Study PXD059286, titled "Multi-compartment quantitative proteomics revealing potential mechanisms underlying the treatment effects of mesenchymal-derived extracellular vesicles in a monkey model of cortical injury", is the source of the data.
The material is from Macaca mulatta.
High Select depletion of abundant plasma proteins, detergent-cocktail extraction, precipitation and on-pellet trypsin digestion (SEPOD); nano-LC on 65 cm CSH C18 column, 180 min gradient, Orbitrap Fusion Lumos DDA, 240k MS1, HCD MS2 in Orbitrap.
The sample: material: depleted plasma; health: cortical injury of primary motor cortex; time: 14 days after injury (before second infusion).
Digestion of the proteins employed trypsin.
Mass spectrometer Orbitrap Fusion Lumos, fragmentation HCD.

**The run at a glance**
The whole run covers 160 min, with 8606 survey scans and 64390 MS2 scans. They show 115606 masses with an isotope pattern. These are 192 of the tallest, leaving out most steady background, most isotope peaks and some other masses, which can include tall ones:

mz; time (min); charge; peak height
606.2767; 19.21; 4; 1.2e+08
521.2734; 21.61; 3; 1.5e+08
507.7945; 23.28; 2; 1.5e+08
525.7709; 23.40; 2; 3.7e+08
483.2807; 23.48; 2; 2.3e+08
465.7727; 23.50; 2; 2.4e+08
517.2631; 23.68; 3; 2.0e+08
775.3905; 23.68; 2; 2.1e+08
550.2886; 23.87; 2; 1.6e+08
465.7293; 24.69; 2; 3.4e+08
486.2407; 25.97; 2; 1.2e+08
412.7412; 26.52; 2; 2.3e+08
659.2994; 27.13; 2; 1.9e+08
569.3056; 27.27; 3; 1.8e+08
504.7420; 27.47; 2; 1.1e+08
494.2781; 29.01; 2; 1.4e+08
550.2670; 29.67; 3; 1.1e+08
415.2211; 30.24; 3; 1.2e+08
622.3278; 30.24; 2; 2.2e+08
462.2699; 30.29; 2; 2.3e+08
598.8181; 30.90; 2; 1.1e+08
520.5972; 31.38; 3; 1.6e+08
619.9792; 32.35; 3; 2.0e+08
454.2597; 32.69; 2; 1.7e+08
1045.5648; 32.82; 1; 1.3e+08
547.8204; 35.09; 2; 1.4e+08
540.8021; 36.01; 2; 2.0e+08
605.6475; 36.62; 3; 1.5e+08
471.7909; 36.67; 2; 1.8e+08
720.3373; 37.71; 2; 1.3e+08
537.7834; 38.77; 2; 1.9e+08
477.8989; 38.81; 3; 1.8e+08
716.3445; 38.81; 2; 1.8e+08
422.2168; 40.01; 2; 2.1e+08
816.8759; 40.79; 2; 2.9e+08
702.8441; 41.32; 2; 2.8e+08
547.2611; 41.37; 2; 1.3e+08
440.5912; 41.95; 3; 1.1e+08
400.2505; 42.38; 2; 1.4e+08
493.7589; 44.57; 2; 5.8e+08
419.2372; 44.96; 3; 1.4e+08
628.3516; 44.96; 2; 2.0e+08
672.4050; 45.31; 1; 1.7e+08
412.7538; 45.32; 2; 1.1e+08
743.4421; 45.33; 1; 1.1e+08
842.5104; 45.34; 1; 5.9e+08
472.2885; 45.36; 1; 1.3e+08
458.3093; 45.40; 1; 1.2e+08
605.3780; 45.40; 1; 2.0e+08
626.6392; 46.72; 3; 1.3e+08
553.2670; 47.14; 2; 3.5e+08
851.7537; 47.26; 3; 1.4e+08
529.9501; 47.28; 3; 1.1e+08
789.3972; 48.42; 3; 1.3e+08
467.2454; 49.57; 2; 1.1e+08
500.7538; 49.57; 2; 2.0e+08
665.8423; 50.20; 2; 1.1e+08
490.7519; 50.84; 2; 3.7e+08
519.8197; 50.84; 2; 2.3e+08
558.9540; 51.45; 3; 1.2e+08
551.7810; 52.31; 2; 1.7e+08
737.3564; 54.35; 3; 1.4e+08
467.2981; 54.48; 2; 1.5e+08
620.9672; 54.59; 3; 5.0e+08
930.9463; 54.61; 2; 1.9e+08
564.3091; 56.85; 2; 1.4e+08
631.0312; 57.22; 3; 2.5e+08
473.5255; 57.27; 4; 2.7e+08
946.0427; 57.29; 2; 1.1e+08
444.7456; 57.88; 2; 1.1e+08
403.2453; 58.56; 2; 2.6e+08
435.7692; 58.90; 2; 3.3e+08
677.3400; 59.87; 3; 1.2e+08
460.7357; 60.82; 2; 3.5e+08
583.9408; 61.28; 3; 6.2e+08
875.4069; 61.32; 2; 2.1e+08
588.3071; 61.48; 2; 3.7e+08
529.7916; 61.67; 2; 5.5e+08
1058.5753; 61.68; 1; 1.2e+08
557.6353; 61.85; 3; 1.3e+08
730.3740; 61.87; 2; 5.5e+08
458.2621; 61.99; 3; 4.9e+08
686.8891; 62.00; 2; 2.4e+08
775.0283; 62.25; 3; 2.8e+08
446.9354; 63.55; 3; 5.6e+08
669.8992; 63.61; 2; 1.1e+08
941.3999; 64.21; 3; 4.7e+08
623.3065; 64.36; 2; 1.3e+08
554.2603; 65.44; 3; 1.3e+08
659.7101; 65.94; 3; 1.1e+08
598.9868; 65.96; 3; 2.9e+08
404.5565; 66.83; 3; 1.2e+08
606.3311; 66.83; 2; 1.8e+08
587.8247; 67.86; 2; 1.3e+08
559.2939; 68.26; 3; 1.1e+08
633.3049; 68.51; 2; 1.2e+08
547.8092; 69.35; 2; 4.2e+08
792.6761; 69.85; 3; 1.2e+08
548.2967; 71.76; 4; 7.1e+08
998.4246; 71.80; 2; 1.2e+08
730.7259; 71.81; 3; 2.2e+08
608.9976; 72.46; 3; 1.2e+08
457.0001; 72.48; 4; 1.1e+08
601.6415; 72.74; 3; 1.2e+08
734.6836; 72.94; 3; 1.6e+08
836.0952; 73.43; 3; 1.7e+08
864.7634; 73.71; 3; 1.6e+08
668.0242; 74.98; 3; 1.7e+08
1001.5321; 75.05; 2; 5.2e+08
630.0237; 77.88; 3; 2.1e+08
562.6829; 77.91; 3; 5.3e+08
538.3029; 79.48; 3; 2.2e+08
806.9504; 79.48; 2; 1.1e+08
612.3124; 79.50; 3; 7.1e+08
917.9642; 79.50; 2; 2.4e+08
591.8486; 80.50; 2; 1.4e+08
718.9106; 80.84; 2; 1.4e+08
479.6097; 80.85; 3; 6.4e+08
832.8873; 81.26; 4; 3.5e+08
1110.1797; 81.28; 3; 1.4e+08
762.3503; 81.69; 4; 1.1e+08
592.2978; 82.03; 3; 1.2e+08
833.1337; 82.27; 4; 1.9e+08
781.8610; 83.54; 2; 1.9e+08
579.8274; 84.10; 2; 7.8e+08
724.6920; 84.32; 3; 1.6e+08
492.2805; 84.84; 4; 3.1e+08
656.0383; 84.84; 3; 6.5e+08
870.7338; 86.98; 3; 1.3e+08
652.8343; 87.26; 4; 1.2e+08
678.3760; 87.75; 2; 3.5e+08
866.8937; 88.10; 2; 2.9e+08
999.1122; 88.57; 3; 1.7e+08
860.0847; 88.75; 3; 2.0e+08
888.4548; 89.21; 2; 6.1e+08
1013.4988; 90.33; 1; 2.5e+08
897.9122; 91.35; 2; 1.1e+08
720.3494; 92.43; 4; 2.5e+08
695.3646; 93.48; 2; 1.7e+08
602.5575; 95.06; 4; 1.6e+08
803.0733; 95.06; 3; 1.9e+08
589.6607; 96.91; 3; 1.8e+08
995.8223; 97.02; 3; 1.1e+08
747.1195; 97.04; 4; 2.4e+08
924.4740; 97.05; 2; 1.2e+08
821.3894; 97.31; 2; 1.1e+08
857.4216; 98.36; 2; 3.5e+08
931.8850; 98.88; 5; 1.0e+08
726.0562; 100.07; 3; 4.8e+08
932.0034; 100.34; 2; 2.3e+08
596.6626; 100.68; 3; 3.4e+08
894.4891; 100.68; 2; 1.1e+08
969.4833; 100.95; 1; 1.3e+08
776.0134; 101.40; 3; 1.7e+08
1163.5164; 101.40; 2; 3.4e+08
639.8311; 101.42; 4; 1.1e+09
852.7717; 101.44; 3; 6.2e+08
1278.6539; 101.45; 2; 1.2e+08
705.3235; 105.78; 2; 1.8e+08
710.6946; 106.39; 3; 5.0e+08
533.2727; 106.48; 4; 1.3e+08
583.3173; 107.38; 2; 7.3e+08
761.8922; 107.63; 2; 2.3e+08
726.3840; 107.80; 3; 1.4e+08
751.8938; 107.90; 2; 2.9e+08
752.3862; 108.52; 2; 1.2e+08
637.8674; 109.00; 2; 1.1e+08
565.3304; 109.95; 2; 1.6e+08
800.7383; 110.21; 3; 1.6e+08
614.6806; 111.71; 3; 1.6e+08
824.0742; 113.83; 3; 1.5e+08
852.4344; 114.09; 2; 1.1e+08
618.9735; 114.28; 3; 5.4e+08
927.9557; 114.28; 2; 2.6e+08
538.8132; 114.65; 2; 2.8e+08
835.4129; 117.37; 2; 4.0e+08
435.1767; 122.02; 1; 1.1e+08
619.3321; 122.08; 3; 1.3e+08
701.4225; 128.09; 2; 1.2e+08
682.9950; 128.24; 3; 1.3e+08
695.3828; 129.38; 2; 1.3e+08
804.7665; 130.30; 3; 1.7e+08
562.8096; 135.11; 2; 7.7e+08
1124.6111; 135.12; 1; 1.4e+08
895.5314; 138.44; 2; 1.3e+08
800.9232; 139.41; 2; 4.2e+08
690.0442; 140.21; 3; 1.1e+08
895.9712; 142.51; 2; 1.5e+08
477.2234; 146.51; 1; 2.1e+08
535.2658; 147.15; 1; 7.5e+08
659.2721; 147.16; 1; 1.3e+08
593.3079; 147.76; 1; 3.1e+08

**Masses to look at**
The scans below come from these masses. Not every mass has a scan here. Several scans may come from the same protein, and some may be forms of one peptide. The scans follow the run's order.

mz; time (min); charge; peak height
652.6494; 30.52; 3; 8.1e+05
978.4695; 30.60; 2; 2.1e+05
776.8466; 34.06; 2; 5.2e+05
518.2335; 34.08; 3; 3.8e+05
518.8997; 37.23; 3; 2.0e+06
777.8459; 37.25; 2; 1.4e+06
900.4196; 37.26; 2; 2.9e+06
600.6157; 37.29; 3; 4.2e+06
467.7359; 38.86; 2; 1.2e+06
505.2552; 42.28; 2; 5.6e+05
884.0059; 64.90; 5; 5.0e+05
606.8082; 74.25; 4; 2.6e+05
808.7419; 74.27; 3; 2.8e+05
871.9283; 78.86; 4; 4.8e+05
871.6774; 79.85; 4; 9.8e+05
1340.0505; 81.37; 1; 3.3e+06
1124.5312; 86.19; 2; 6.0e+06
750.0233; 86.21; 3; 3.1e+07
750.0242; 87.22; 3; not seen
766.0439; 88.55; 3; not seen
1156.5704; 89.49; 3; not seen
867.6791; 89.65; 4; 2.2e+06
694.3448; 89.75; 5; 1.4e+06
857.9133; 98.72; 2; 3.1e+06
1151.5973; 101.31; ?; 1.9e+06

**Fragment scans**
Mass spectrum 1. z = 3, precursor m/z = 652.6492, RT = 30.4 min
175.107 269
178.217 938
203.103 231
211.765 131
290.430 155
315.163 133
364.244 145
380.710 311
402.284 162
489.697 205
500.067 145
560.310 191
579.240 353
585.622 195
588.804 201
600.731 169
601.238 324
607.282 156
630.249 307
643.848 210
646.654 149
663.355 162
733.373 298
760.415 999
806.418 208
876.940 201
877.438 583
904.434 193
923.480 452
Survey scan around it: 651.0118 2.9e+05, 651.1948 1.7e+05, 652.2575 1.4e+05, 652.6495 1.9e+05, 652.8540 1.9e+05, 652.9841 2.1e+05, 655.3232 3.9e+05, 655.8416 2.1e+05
Peptide: TTC[Carbamidomethyl]QDGKLEYPTC[Carbamidomethyl]VKR, 0.90
Ions assigned: 760.415 y6, 877.438 y14++, 923.480 y7, 380.710 y6++, 733.373 y12++, 175.107 a2, 203.103 b2, 904.434 b8, 402.284 y3, 663.355 y5, 646.654 precursor-H2O+++

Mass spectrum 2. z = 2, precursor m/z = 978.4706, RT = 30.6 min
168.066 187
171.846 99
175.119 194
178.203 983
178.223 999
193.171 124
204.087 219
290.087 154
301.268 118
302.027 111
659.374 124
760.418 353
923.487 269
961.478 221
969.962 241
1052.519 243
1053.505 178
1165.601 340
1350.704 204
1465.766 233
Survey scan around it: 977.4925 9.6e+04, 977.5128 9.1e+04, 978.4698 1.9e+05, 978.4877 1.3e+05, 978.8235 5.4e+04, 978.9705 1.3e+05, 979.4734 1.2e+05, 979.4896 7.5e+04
Peptide: TTC[Carbamidomethyl]QDGKLEYPTC[Carbamidomethyl]VKR, 0.90
Ions assigned: 760.418 y6, 1165.601 y9, 923.487 y7, 1052.519 y8, 969.962 precursor-NH3++, 1465.766 y12, 1350.704 y11, 175.119 y1

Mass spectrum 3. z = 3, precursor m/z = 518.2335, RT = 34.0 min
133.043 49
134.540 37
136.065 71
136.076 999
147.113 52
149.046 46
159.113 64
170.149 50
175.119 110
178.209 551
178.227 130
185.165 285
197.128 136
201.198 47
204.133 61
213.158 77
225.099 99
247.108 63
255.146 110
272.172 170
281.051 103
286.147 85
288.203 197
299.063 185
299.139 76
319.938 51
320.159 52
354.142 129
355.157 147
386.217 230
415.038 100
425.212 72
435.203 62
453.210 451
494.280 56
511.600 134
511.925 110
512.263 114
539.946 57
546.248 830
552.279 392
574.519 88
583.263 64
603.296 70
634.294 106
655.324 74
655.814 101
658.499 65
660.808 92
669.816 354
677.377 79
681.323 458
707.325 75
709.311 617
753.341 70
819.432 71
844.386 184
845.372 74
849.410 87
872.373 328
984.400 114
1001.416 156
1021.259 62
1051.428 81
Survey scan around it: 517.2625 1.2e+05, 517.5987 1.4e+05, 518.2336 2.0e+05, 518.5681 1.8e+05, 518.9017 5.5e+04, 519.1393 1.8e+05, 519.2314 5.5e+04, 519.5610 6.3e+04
Peptide: HSEVVEYYC[Carbamidomethyl]NPR, 0.99
Ions assigned: 136.076 Imm-Y, 546.248 y4, 709.311 y5, 681.323 b6, 453.210 b4, 552.279 b5, 872.373 y6, 386.217 y3, 844.386 b7, 272.172 y2, 1001.416 y7, 355.157 y5++, 354.142 b3, 984.400 y7-NH3, 255.146 y2-NH3, 175.119 y1, 225.099 b2, 425.212 a4, 435.203 b4-H2O, 133.043 Imm-C(cam)

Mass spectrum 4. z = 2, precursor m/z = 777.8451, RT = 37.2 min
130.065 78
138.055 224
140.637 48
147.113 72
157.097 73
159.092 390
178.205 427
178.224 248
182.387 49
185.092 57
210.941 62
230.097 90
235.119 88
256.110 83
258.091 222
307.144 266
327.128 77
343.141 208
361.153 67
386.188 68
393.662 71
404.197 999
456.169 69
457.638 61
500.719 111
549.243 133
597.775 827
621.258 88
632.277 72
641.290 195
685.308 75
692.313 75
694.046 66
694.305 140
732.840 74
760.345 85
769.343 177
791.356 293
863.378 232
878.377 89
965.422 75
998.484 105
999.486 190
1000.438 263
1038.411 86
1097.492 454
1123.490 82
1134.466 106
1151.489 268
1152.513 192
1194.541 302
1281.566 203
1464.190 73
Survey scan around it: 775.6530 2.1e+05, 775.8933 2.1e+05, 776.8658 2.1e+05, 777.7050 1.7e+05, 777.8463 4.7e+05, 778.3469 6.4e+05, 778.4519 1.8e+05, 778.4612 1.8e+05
Peptide: WSSPPHC[Carbamidomethyl]EGLPC[Carbamidomethyl]K, 0.99
Ions assigned: 404.197 y3, 597.775 y10++, 1097.492 y9, 159.092 Imm-W, 1194.541 y10, 1151.489 b10, 307.144 y2, 1000.438 y8, 863.378 y7, 258.091 internal PC[Carbamidomethyl], 343.141 b3-H2O, 1281.566 y11, 641.290 y11++, 769.343 precursor-NH3++, 549.243 y9++, 500.719 y8++, 230.097 internal PC[Carbamidomethyl]-CO, 235.119 internal PH, 1038.411 b9, 256.110 b2-H2O, 692.313 b6, 157.097 internal SP-CO, 632.277 y11-H2O++, 147.113 y1, 386.188 y3-H2O, 361.153 b3, 185.092 internal SP

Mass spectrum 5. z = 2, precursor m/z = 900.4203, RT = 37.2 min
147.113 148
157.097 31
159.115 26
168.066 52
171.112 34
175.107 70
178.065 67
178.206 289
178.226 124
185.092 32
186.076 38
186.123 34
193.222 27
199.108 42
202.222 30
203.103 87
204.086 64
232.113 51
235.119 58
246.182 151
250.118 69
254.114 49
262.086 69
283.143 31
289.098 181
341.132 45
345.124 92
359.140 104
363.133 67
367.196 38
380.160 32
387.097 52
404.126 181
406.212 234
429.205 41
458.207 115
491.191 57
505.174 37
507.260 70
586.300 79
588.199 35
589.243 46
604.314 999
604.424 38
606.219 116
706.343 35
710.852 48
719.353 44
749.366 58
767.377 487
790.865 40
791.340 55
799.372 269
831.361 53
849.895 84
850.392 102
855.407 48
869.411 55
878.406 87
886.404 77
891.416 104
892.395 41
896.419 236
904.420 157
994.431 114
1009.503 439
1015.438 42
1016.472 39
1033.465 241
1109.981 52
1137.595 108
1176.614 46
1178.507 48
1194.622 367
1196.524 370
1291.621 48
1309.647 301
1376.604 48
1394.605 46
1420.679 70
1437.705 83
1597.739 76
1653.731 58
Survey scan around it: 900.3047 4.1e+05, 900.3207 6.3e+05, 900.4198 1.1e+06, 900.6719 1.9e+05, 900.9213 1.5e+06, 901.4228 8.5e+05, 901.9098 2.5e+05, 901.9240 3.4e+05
Relative to scan 1, the neutral mass is about 156.10 Da lighter. Recurring here: that scan's b2 and b8. Moved by the same mass, divided by the ion's charge: scan 1's y3 to 246.182 (y2 here), y5 to 507.260 (y4 here), y6 to 604.314 (y5 here), y7 to 767.377 (y6 here), y14++ to 799.372 (y13++ here).
Peptide: TTC[Carbamidomethyl]QDGKLEYPTC[Carbamidomethyl]VK, 0.99
Ions assigned: 604.314 y5, 767.377 y6, 1009.503 y8, 1196.524 b10, 1194.622 y10, 1309.647 y11, 799.372 y13++, 1033.465 b9, 896.419 y7, 406.212 y3, 404.126 internal C[Carbamidomethyl]QD, 289.098 internal C[Carbamidomethyl]Q, 904.420 b8, 246.182 y2, 147.113 y1, 606.219 b5, 458.207 internal PTC[Carbamidomethyl]V, 1137.595 y9, 891.416 precursor-H2O++, 359.140 internal PTC[Carbamidomethyl], 850.392 y14++ isotope, 345.124 b3-H2O, 203.103 b2, 878.406 y7-H2O, 849.895 y14++, 1437.705 y12, 586.300 y5-H2O, 886.404 b8-H2O, 1597.739 y13, 507.260 y4, 1420.679 y12-NH3, 175.107 a2, 262.086 internal TC[Carbamidomethyl], 363.133 b3, 749.366 y6-H2O, 1653.731 b14, 491.191 b4, 791.340 b7, 1178.507 b10-H2O, 1376.604 b12-H2O, 1176.614 y10-H2O, 719.353 y12++, 199.108 internal PT, 790.865 y13-NH3++, 505.174 internal TC[Carbamidomethyl]QD, 171.112 internal PT-CO, 186.123 internal GK, 185.092 b2-H2O

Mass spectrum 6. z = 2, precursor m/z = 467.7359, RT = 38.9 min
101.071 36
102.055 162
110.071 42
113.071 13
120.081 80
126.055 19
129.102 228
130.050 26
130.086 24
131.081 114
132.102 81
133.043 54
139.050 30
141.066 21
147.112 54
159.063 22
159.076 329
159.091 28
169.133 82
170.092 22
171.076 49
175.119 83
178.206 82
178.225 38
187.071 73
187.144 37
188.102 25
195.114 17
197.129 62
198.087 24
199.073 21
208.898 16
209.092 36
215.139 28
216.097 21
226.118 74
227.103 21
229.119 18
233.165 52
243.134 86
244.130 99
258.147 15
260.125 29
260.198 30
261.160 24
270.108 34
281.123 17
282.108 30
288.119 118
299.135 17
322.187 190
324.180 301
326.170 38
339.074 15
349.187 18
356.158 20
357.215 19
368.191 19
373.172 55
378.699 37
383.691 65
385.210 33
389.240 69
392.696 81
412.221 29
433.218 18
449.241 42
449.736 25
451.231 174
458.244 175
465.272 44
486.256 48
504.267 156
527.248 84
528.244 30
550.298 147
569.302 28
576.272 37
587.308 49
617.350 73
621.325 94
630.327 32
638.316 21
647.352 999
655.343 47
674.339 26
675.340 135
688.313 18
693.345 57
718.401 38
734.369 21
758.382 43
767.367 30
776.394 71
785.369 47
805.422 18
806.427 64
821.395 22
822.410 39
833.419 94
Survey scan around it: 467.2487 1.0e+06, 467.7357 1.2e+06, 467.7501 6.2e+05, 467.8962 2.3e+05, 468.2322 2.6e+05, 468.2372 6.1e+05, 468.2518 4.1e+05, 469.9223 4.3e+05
Peptide: TGEPVEFR, 0.99
Ions assigned: 647.352 y5, 159.076 b2, 324.180 y5++, 322.187 y2, 451.231 y3, 102.055 Imm-E, 550.298 y4, 288.119 b3, 131.081 a2, 833.419 y7, 175.119 y1, 169.133 internal PV-CO, 120.081 Imm-F, 187.071 internal GE, 776.394 y6, 197.129 internal PV, 758.382 y6-H2O, 326.170 internal EPV, 209.092 internal EP-H2O, 270.108 b3-H2O, 630.327 y5-NH3, 260.125 a3, 227.103 internal EP, 141.066 b2-H2O, 229.119 internal VE, 433.218 y3-H2O

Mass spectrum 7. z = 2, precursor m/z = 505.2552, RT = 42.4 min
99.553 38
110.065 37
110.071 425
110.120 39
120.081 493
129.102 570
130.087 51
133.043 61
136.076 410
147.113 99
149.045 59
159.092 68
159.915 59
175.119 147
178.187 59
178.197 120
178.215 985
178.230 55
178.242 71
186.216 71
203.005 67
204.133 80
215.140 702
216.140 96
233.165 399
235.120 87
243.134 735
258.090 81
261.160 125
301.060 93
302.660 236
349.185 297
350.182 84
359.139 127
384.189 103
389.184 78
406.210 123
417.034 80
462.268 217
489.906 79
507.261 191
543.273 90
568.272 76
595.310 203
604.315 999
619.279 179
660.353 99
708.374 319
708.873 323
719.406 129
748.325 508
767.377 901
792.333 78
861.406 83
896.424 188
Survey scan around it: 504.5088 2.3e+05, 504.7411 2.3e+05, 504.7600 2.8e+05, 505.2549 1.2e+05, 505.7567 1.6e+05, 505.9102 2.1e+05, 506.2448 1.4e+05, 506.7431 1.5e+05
Relative to scan 5, the neutral mass is about 790.33 Da lighter. The peaks in common include scan 5's y1, y3, y4, y5, y6 and y7. Moved by the same mass: scan 5's b9 to 243.134 (b2 here).
Peptide: LEYPTC[Carbamidomethyl]VK, 0.99
Ions assigned: 604.315 y5, 767.377 y6, 243.134 b2, 215.140 a2, 129.102 y1-H2O, 136.076 Imm-Y, 302.660 y5++, 507.261 y4, 896.424 y7, 359.139 internal PTC[Carbamidomethyl], 406.210 y3, 384.189 y6++, 147.113 y1, 389.184 y3-NH3, 133.043 Imm-C(cam), 130.087 y1-NH3

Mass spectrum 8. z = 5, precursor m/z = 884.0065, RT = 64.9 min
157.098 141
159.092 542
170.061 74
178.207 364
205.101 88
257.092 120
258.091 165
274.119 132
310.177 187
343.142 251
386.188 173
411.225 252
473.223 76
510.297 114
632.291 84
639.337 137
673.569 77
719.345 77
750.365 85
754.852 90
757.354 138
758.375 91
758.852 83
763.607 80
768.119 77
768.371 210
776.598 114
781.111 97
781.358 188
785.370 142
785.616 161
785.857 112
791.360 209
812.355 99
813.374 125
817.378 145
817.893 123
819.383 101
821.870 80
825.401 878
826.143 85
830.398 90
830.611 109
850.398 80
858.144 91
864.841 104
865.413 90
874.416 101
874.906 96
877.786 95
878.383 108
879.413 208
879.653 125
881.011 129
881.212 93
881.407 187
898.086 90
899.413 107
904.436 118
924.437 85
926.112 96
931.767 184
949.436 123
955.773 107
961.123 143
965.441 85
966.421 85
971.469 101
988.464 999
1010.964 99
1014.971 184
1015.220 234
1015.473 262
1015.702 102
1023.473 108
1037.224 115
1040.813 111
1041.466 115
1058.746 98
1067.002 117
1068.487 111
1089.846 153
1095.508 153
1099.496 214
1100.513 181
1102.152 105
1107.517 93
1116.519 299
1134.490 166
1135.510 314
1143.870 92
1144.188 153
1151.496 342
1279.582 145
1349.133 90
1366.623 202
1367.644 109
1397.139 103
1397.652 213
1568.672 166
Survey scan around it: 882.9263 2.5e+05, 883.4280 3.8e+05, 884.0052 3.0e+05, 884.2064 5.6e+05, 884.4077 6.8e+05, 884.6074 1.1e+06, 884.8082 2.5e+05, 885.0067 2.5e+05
Peptide: WSSPPHC[Carbamidomethyl]EGLPC[Carbamidomethyl]KSPPEISHGVVAHTSDSYQYGEEVTYK, 0.90
Ions assigned: 988.464 y8, 825.401 y7, 159.092 Imm-W, 1151.496 b10, 1135.510 y20++, 1116.519 y9, 411.225 y3, 343.142 b3-H2O, 1099.496 y9-NH3, 1397.652 y25++ isotope, 768.371 y6, 1366.623 y11, 310.177 y2, 931.767 y25+++, 386.188 internal PC[Carbamidomethyl]K, 1568.672 y13, 258.091 internal PC[Carbamidomethyl], 1279.582 y10, 157.098 internal GV, 757.354 y20+++, 639.337 y5, 274.119 b2, 1067.002 y19++, 510.297 y4, 899.413 y24+++, 1397.139 y25++, 812.355 b14++, 750.365 y6-H2O

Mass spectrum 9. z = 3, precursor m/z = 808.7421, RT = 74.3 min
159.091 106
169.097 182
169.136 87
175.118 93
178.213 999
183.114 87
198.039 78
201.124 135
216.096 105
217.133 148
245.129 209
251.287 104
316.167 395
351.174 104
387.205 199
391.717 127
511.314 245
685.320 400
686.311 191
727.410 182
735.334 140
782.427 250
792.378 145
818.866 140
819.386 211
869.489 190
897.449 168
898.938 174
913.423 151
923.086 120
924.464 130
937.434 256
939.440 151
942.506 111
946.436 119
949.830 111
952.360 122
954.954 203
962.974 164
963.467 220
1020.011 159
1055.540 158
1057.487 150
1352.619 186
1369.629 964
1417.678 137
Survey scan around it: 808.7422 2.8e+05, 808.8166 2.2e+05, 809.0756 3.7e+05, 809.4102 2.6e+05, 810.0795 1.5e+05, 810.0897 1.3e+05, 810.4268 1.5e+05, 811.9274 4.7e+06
Peptide: APFALQVNTLPTNC[Carbamidomethyl]DGVDAHRK, 0.99
Ions assigned: 1369.629 y12, 685.320 y12++, 316.167 b3, 782.427 y7, 511.314 y4, 963.467 y17++ isotope, 245.129 internal PF, 387.205 b4, 1352.619 y12-NH3, 169.097 b2, 727.410 b7, 898.938 y16++, 897.449 y8, 962.974 y17++, 1057.487 y9, 217.133 internal PF-CO, 792.378 y14++, 391.717 y7++, 942.506 b9, 216.096 internal NT

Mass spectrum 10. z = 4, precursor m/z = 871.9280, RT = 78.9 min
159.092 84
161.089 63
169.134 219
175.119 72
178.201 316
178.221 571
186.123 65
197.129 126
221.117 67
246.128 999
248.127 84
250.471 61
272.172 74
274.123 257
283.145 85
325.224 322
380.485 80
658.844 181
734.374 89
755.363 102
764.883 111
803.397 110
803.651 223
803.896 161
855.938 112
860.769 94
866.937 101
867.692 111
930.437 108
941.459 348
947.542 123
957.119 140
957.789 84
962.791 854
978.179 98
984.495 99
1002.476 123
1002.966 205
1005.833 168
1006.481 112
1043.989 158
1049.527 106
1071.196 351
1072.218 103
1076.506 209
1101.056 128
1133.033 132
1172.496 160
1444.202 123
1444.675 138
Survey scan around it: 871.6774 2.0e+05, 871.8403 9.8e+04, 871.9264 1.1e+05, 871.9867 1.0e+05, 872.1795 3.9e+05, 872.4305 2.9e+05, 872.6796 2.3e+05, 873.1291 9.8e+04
Peptide: C[Carbamidomethyl]LPVKPPENGKIM[Oxidation]SGAMEPDREYYFGQVVR picked at isotope +1, 0.70
Ions assigned: 246.128 a2, 962.791 y25+++, 325.224 internal PVK, 274.123 b2, 803.651 y28++++ isotope, 658.844 y10++, 803.896 b15-H2O++, 1002.476 y17++, 764.883 y12++, 803.397 y28++++, 930.437 y15++, 755.363 y19+++, 175.119 y1

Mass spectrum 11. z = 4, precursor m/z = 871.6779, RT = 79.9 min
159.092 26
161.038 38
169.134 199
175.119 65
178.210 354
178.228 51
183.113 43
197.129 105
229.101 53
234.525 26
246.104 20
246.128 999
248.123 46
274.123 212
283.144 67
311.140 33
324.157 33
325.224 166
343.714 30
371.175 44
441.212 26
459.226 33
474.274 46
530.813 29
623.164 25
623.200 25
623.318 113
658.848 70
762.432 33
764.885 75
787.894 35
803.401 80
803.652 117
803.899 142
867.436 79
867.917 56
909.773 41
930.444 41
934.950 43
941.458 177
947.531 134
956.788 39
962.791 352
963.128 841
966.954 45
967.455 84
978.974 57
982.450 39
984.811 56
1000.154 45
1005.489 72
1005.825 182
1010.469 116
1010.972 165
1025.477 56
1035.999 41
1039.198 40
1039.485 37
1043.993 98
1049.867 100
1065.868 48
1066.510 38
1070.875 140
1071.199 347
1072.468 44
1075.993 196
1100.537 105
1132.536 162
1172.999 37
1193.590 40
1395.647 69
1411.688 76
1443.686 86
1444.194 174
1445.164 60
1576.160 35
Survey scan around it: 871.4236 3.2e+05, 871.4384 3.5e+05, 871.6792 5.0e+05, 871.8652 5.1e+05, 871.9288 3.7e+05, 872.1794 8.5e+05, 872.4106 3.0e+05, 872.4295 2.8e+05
Peptide: C[Carbamidomethyl]LPVKPPENGKIMSGAM[Oxidation]EPDREYYFGQVVR, 0.90
Ions assigned: 246.128 a2, 963.128 y25+++ isotope, 962.791 y25+++, 274.123 b2, 1075.993 y18++, 1005.825 y26+++ isotope, 1444.194 y25++ isotope, 325.224 internal PVK, 1010.972 y17++ isotope, 1132.536 y19++, 803.899 y28++++ 2nd isotope, 1070.875 y28+++, 803.652 y28++++ isotope, 1010.469 y17++, 623.318 internal PPENGK, 1100.537 y19-CH4SO++, 1043.993 y18-CH4SO++, 1443.686 y25++, 967.455 y16++ isotope, 803.401 y28++++, 867.436 precursor-NH3++++, 1411.688 y25-CH4SO++, 764.885 y12++, 1005.489 y26+++, 658.848 y10++, 175.119 y1, 966.954 y16++, 371.175 b3, 934.950 y16-CH4SO++, 930.444 y24+++, 324.157 internal PPE

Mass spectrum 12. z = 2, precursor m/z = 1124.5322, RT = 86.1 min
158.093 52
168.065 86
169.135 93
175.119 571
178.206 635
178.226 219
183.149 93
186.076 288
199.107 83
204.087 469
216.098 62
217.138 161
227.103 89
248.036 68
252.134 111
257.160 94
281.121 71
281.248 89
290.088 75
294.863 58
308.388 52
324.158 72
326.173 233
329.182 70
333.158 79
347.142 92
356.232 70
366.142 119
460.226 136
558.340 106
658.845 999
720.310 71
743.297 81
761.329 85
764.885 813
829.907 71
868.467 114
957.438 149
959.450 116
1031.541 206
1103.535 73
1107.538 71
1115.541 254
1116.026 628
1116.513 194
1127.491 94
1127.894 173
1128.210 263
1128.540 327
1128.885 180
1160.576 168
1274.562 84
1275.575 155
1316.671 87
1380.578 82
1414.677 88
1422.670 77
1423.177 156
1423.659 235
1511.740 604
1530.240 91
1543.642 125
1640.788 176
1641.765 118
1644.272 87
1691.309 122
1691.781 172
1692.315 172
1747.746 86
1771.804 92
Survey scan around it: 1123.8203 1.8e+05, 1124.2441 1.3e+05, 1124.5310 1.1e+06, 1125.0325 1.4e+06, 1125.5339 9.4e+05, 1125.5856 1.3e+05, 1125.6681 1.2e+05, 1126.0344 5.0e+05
Compared with scan 11, the neutral mass is about 1235.63 Da lighter. Recurring here: that scan's y1, y10++ and y12++.
Peptide: IMSGAMEPDREYYFGQVVR, 0.99
Ions assigned: 658.845 y10++, 764.885 y12++, 1116.026 precursor-NH3++, 1511.740 y12-NH3, 175.119 y1, 1115.541 precursor-H2O++, 1031.541 y8, 1640.788 y13-NH3, 1160.576 y9, 217.138 a2, 460.226 b5, 1543.642 b13, 868.467 y7, 558.340 y5, 257.160 y2-NH3, 1771.804 y14-NH3, 347.142 internal MSGA, 227.103 internal EP, 1414.677 y11-NH3, 1316.671 y10, 1747.746 b15, 199.107 internal EP-CO, 1380.578 b12, 333.158 internal FGQ, 720.310 b7, 356.232 y3-NH3, 216.098 internal SGA, 158.093 y1-NH3

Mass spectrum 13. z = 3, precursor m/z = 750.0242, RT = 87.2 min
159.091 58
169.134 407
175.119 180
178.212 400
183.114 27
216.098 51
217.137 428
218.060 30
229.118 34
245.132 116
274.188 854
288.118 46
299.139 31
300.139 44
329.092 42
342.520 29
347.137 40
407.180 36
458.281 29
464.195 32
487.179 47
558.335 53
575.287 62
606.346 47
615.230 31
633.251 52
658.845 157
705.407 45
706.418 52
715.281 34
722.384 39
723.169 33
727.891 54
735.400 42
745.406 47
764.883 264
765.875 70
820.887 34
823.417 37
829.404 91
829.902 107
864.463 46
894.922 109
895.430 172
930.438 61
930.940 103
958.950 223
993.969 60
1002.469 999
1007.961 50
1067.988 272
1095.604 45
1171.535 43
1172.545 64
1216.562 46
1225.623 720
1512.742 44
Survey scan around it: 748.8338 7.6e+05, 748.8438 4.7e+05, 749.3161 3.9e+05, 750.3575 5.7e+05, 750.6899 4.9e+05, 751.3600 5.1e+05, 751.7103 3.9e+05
Same neutral mass as scan 12, at another charge. Recurring here: scan 12's y1, y5, y10++ and y12++.
Peptide: IMSGAMEPDREYYFGQVVR, 0.99
Ions assigned: 1002.469 y17++, 274.188 y2, 217.137 a2, 1067.988 y18++, 764.883 y12++, 958.950 y16++, 175.119 y1, 895.430 y14++ isotope, 658.845 y10++, 245.132 b2, 894.922 y14++, 829.902 y13++ isotope, 930.940 y15++ isotope, 829.404 y13++, 930.438 y15++, 558.335 y5, 216.098 internal SGA, 705.407 y6, 347.137 internal MSGA, 820.887 y13-NH3++

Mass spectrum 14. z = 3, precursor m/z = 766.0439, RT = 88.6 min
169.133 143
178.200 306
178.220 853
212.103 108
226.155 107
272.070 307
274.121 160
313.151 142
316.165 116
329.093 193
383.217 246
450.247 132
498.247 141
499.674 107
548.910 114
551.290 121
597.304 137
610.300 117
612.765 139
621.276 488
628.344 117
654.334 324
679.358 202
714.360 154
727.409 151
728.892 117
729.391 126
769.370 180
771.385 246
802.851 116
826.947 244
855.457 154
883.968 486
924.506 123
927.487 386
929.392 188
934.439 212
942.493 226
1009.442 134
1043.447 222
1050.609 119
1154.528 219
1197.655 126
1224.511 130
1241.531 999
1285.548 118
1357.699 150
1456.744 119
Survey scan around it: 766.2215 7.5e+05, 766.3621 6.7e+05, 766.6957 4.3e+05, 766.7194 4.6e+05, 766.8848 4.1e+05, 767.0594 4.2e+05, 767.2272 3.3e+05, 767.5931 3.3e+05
Against scan 9, this peptide measures about 128.09 Da lighter. The peaks in common include scan 9's b3, b7 and b9. Moved by the same mass: scan 9's y4 to 383.217 (y3 here), y7 to 654.334 (y6 here), y8 to 769.370 (y7 here), y9 to 929.392 (y8 here), y12 to 1241.531 (y11 here).
Peptide: APFALQVNTLPTNC[Carbamidomethyl]DGVDAHR, 0.98
Ions assigned: 1241.531 y11, 621.276 y11++, 654.334 y6, 383.217 y3, 942.493 b9, 1043.447 y9, 929.392 y8, 769.370 y7, 727.409 b7, 313.151 internal PTN, 498.247 y4, 612.765 y11-NH3++, 597.304 y5, 1224.511 y11-NH3, 924.506 b9-H2O, 628.344 b6, 316.165 b3

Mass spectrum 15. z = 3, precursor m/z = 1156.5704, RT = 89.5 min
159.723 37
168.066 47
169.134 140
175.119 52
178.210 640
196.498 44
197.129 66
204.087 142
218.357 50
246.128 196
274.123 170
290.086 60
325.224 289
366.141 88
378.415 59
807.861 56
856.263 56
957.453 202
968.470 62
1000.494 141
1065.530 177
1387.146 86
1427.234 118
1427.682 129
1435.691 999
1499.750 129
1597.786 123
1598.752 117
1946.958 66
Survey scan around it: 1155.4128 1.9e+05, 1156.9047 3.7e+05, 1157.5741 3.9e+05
Against scan 11, the neutral mass is about 15.99 Da lighter. Recurring here: scan 11's b2 and y1. Shifted by that mass, divided by the ion's charge: that scan's y25++ to 1435.691, y28+++ to 1065.530.
Peptide: C[Carbamidomethyl]LPVKPPENGKIMSGAMEPDREYYFGQVVR, 0.60
Ions assigned: 1435.691 y25++, 325.224 internal PVK, 246.128 a2, 1065.530 y28+++, 274.123 b2, 1499.750 y26++, 1597.786 b28++, 1387.146 y24++, 175.119 y1

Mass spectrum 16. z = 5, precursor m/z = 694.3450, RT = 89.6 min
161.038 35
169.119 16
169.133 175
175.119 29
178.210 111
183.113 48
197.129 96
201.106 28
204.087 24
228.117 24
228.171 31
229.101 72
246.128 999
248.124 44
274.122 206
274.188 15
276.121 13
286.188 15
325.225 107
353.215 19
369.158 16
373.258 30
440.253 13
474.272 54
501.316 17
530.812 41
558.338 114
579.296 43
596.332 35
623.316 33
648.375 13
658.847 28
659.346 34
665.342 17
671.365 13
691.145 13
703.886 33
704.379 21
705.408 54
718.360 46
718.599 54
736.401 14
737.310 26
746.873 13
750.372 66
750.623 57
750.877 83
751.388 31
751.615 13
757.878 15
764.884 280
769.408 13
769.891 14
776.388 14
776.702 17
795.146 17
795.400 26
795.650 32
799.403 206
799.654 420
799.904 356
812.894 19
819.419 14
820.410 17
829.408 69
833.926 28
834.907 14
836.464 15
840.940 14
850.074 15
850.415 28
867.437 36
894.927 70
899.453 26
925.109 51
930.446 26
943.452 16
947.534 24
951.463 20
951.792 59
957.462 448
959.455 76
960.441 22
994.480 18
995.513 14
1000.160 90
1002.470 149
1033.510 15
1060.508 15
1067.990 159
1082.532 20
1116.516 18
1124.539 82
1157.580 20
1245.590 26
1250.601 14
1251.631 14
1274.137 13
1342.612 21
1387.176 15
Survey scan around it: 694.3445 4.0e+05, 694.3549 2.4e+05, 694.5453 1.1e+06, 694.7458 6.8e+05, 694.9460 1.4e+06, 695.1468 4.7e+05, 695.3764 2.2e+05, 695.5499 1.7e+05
Against scan 11, the neutral mass is about 15.99 Da lighter. Shared peaks include that scan's b2, y1, y10++ and y12++. Moved by the same mass, divided by the ion's charge: scan 11's y17++ to 1002.470, y18++ to 1067.990, y19++ to 1124.539, y24+++ to 925.109, y25+++ to 957.462.
Peptide: C[Carbamidomethyl]LPVKPPENGKIMSGAMEPDREYYFGQVVR, 0.99
Ions assigned: 246.128 a2, 957.462 y25+++, 764.884 y12++, 274.122 b2, 169.133 internal PV-CO, 1067.990 y18++, 1002.470 y17++, 558.338 y5, 325.225 internal PVK, 197.129 internal PV, 1000.160 y26+++, 1124.539 y19++, 894.927 y14++, 829.408 y13++, 705.408 y6, 925.109 y24+++, 659.346 y10++ isotope, 623.316 internal PPENGK, 228.171 internal VK, 373.258 y3, 175.119 y1, 658.847 y10++, 930.446 y15++, 501.316 y4, 1387.176 y24++, 274.188 y2, 648.375 internal PVKPPE

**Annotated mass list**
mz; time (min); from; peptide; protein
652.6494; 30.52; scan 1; TTC[Carbamidomethyl]QDGKLEYPTC[Carbamidomethyl]VKR; a variant or close relative of CFH
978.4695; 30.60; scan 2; TTC[Carbamidomethyl]QDGKLEYPTC[Carbamidomethyl]VKR; a variant or close relative of CFH
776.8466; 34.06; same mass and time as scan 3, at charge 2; HSEVVEYYC[Carbamidomethyl]NPR; a variant or close relative of CFH
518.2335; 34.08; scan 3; HSEVVEYYC[Carbamidomethyl]NPR; a variant or close relative of CFH
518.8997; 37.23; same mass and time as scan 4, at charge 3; WSSPPHC[Carbamidomethyl]EGLPC[Carbamidomethyl]K; a variant or close relative of CFH
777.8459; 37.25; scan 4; WSSPPHC[Carbamidomethyl]EGLPC[Carbamidomethyl]K; a variant or close relative of CFH
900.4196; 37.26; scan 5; TTC[Carbamidomethyl]QDGKLEYPTC[Carbamidomethyl]VK; a variant or close relative of CFH
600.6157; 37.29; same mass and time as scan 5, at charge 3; TTC[Carbamidomethyl]QDGKLEYPTC[Carbamidomethyl]VK; a variant or close relative of CFH
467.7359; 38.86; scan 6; TGEPVEFR; a variant or close relative of CFH
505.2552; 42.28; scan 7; LEYPTC[Carbamidomethyl]VK; a variant or close relative of CFH
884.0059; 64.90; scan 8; WSSPPHC[Carbamidomethyl]EGLPC[Carbamidomethyl]KSPPEISHGVVAHTSDSYQYGEEVTYK; a variant or close relative of CFH
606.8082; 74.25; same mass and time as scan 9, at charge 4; APFALQVNTLPTNC[Carbamidomethyl]DGVDAHRK; Alpha-macroglobulin receptor-binding domain-containing protein (G7N5X9)
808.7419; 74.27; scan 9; APFALQVNTLPTNC[Carbamidomethyl]DGVDAHRK; Alpha-macroglobulin receptor-binding domain-containing protein (G7N5X9)
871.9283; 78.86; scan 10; C[Carbamidomethyl]LPVKPPENGKIM[Oxidation]SGAMEPDREYYFGQVVR picked at isotope +1 (uncertain); a variant or close relative of CFH, if the peptide is right
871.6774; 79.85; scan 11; C[Carbamidomethyl]LPVKPPENGKIMSGAM[Oxidation]EPDREYYFGQVVR; a variant or close relative of CFH
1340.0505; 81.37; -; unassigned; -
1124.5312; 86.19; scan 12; IMSGAMEPDREYYFGQVVR; a variant or close relative of CFH
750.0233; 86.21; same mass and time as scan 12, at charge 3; IMSGAMEPDREYYFGQVVR; a variant or close relative of CFH
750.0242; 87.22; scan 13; IMSGAMEPDREYYFGQVVR; a variant or close relative of CFH
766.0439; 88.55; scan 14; APFALQVNTLPTNC[Carbamidomethyl]DGVDAHR; Alpha-macroglobulin receptor-binding domain-containing protein (G7N5X9)
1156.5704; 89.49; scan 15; C[Carbamidomethyl]LPVKPPENGKIMSGAMEPDREYYFGQVVR (uncertain); a variant or close relative of CFH, if the peptide is right
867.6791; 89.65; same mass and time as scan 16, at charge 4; C[Carbamidomethyl]LPVKPPENGKIMSGAMEPDREYYFGQVVR; a variant or close relative of CFH
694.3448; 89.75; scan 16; C[Carbamidomethyl]LPVKPPENGKIMSGAMEPDREYYFGQVVR; a variant or close relative of CFH
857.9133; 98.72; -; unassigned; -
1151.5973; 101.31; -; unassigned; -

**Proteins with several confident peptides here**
- Scans 1, 2, 3, 4, 5, 6, 7, 8, 11, 12, 13 and 16: 9 peptides of Complement factor H (CFH, H9H3P6) or of its close relatives. Scans 10 and 15 may belong here too.
- Scans 9 and 14: 2 peptides of Alpha-macroglobulin receptor-binding domain-containing protein (EGK_03341, G7N5X9). These scans cover residues 274-295 of its 406 residues.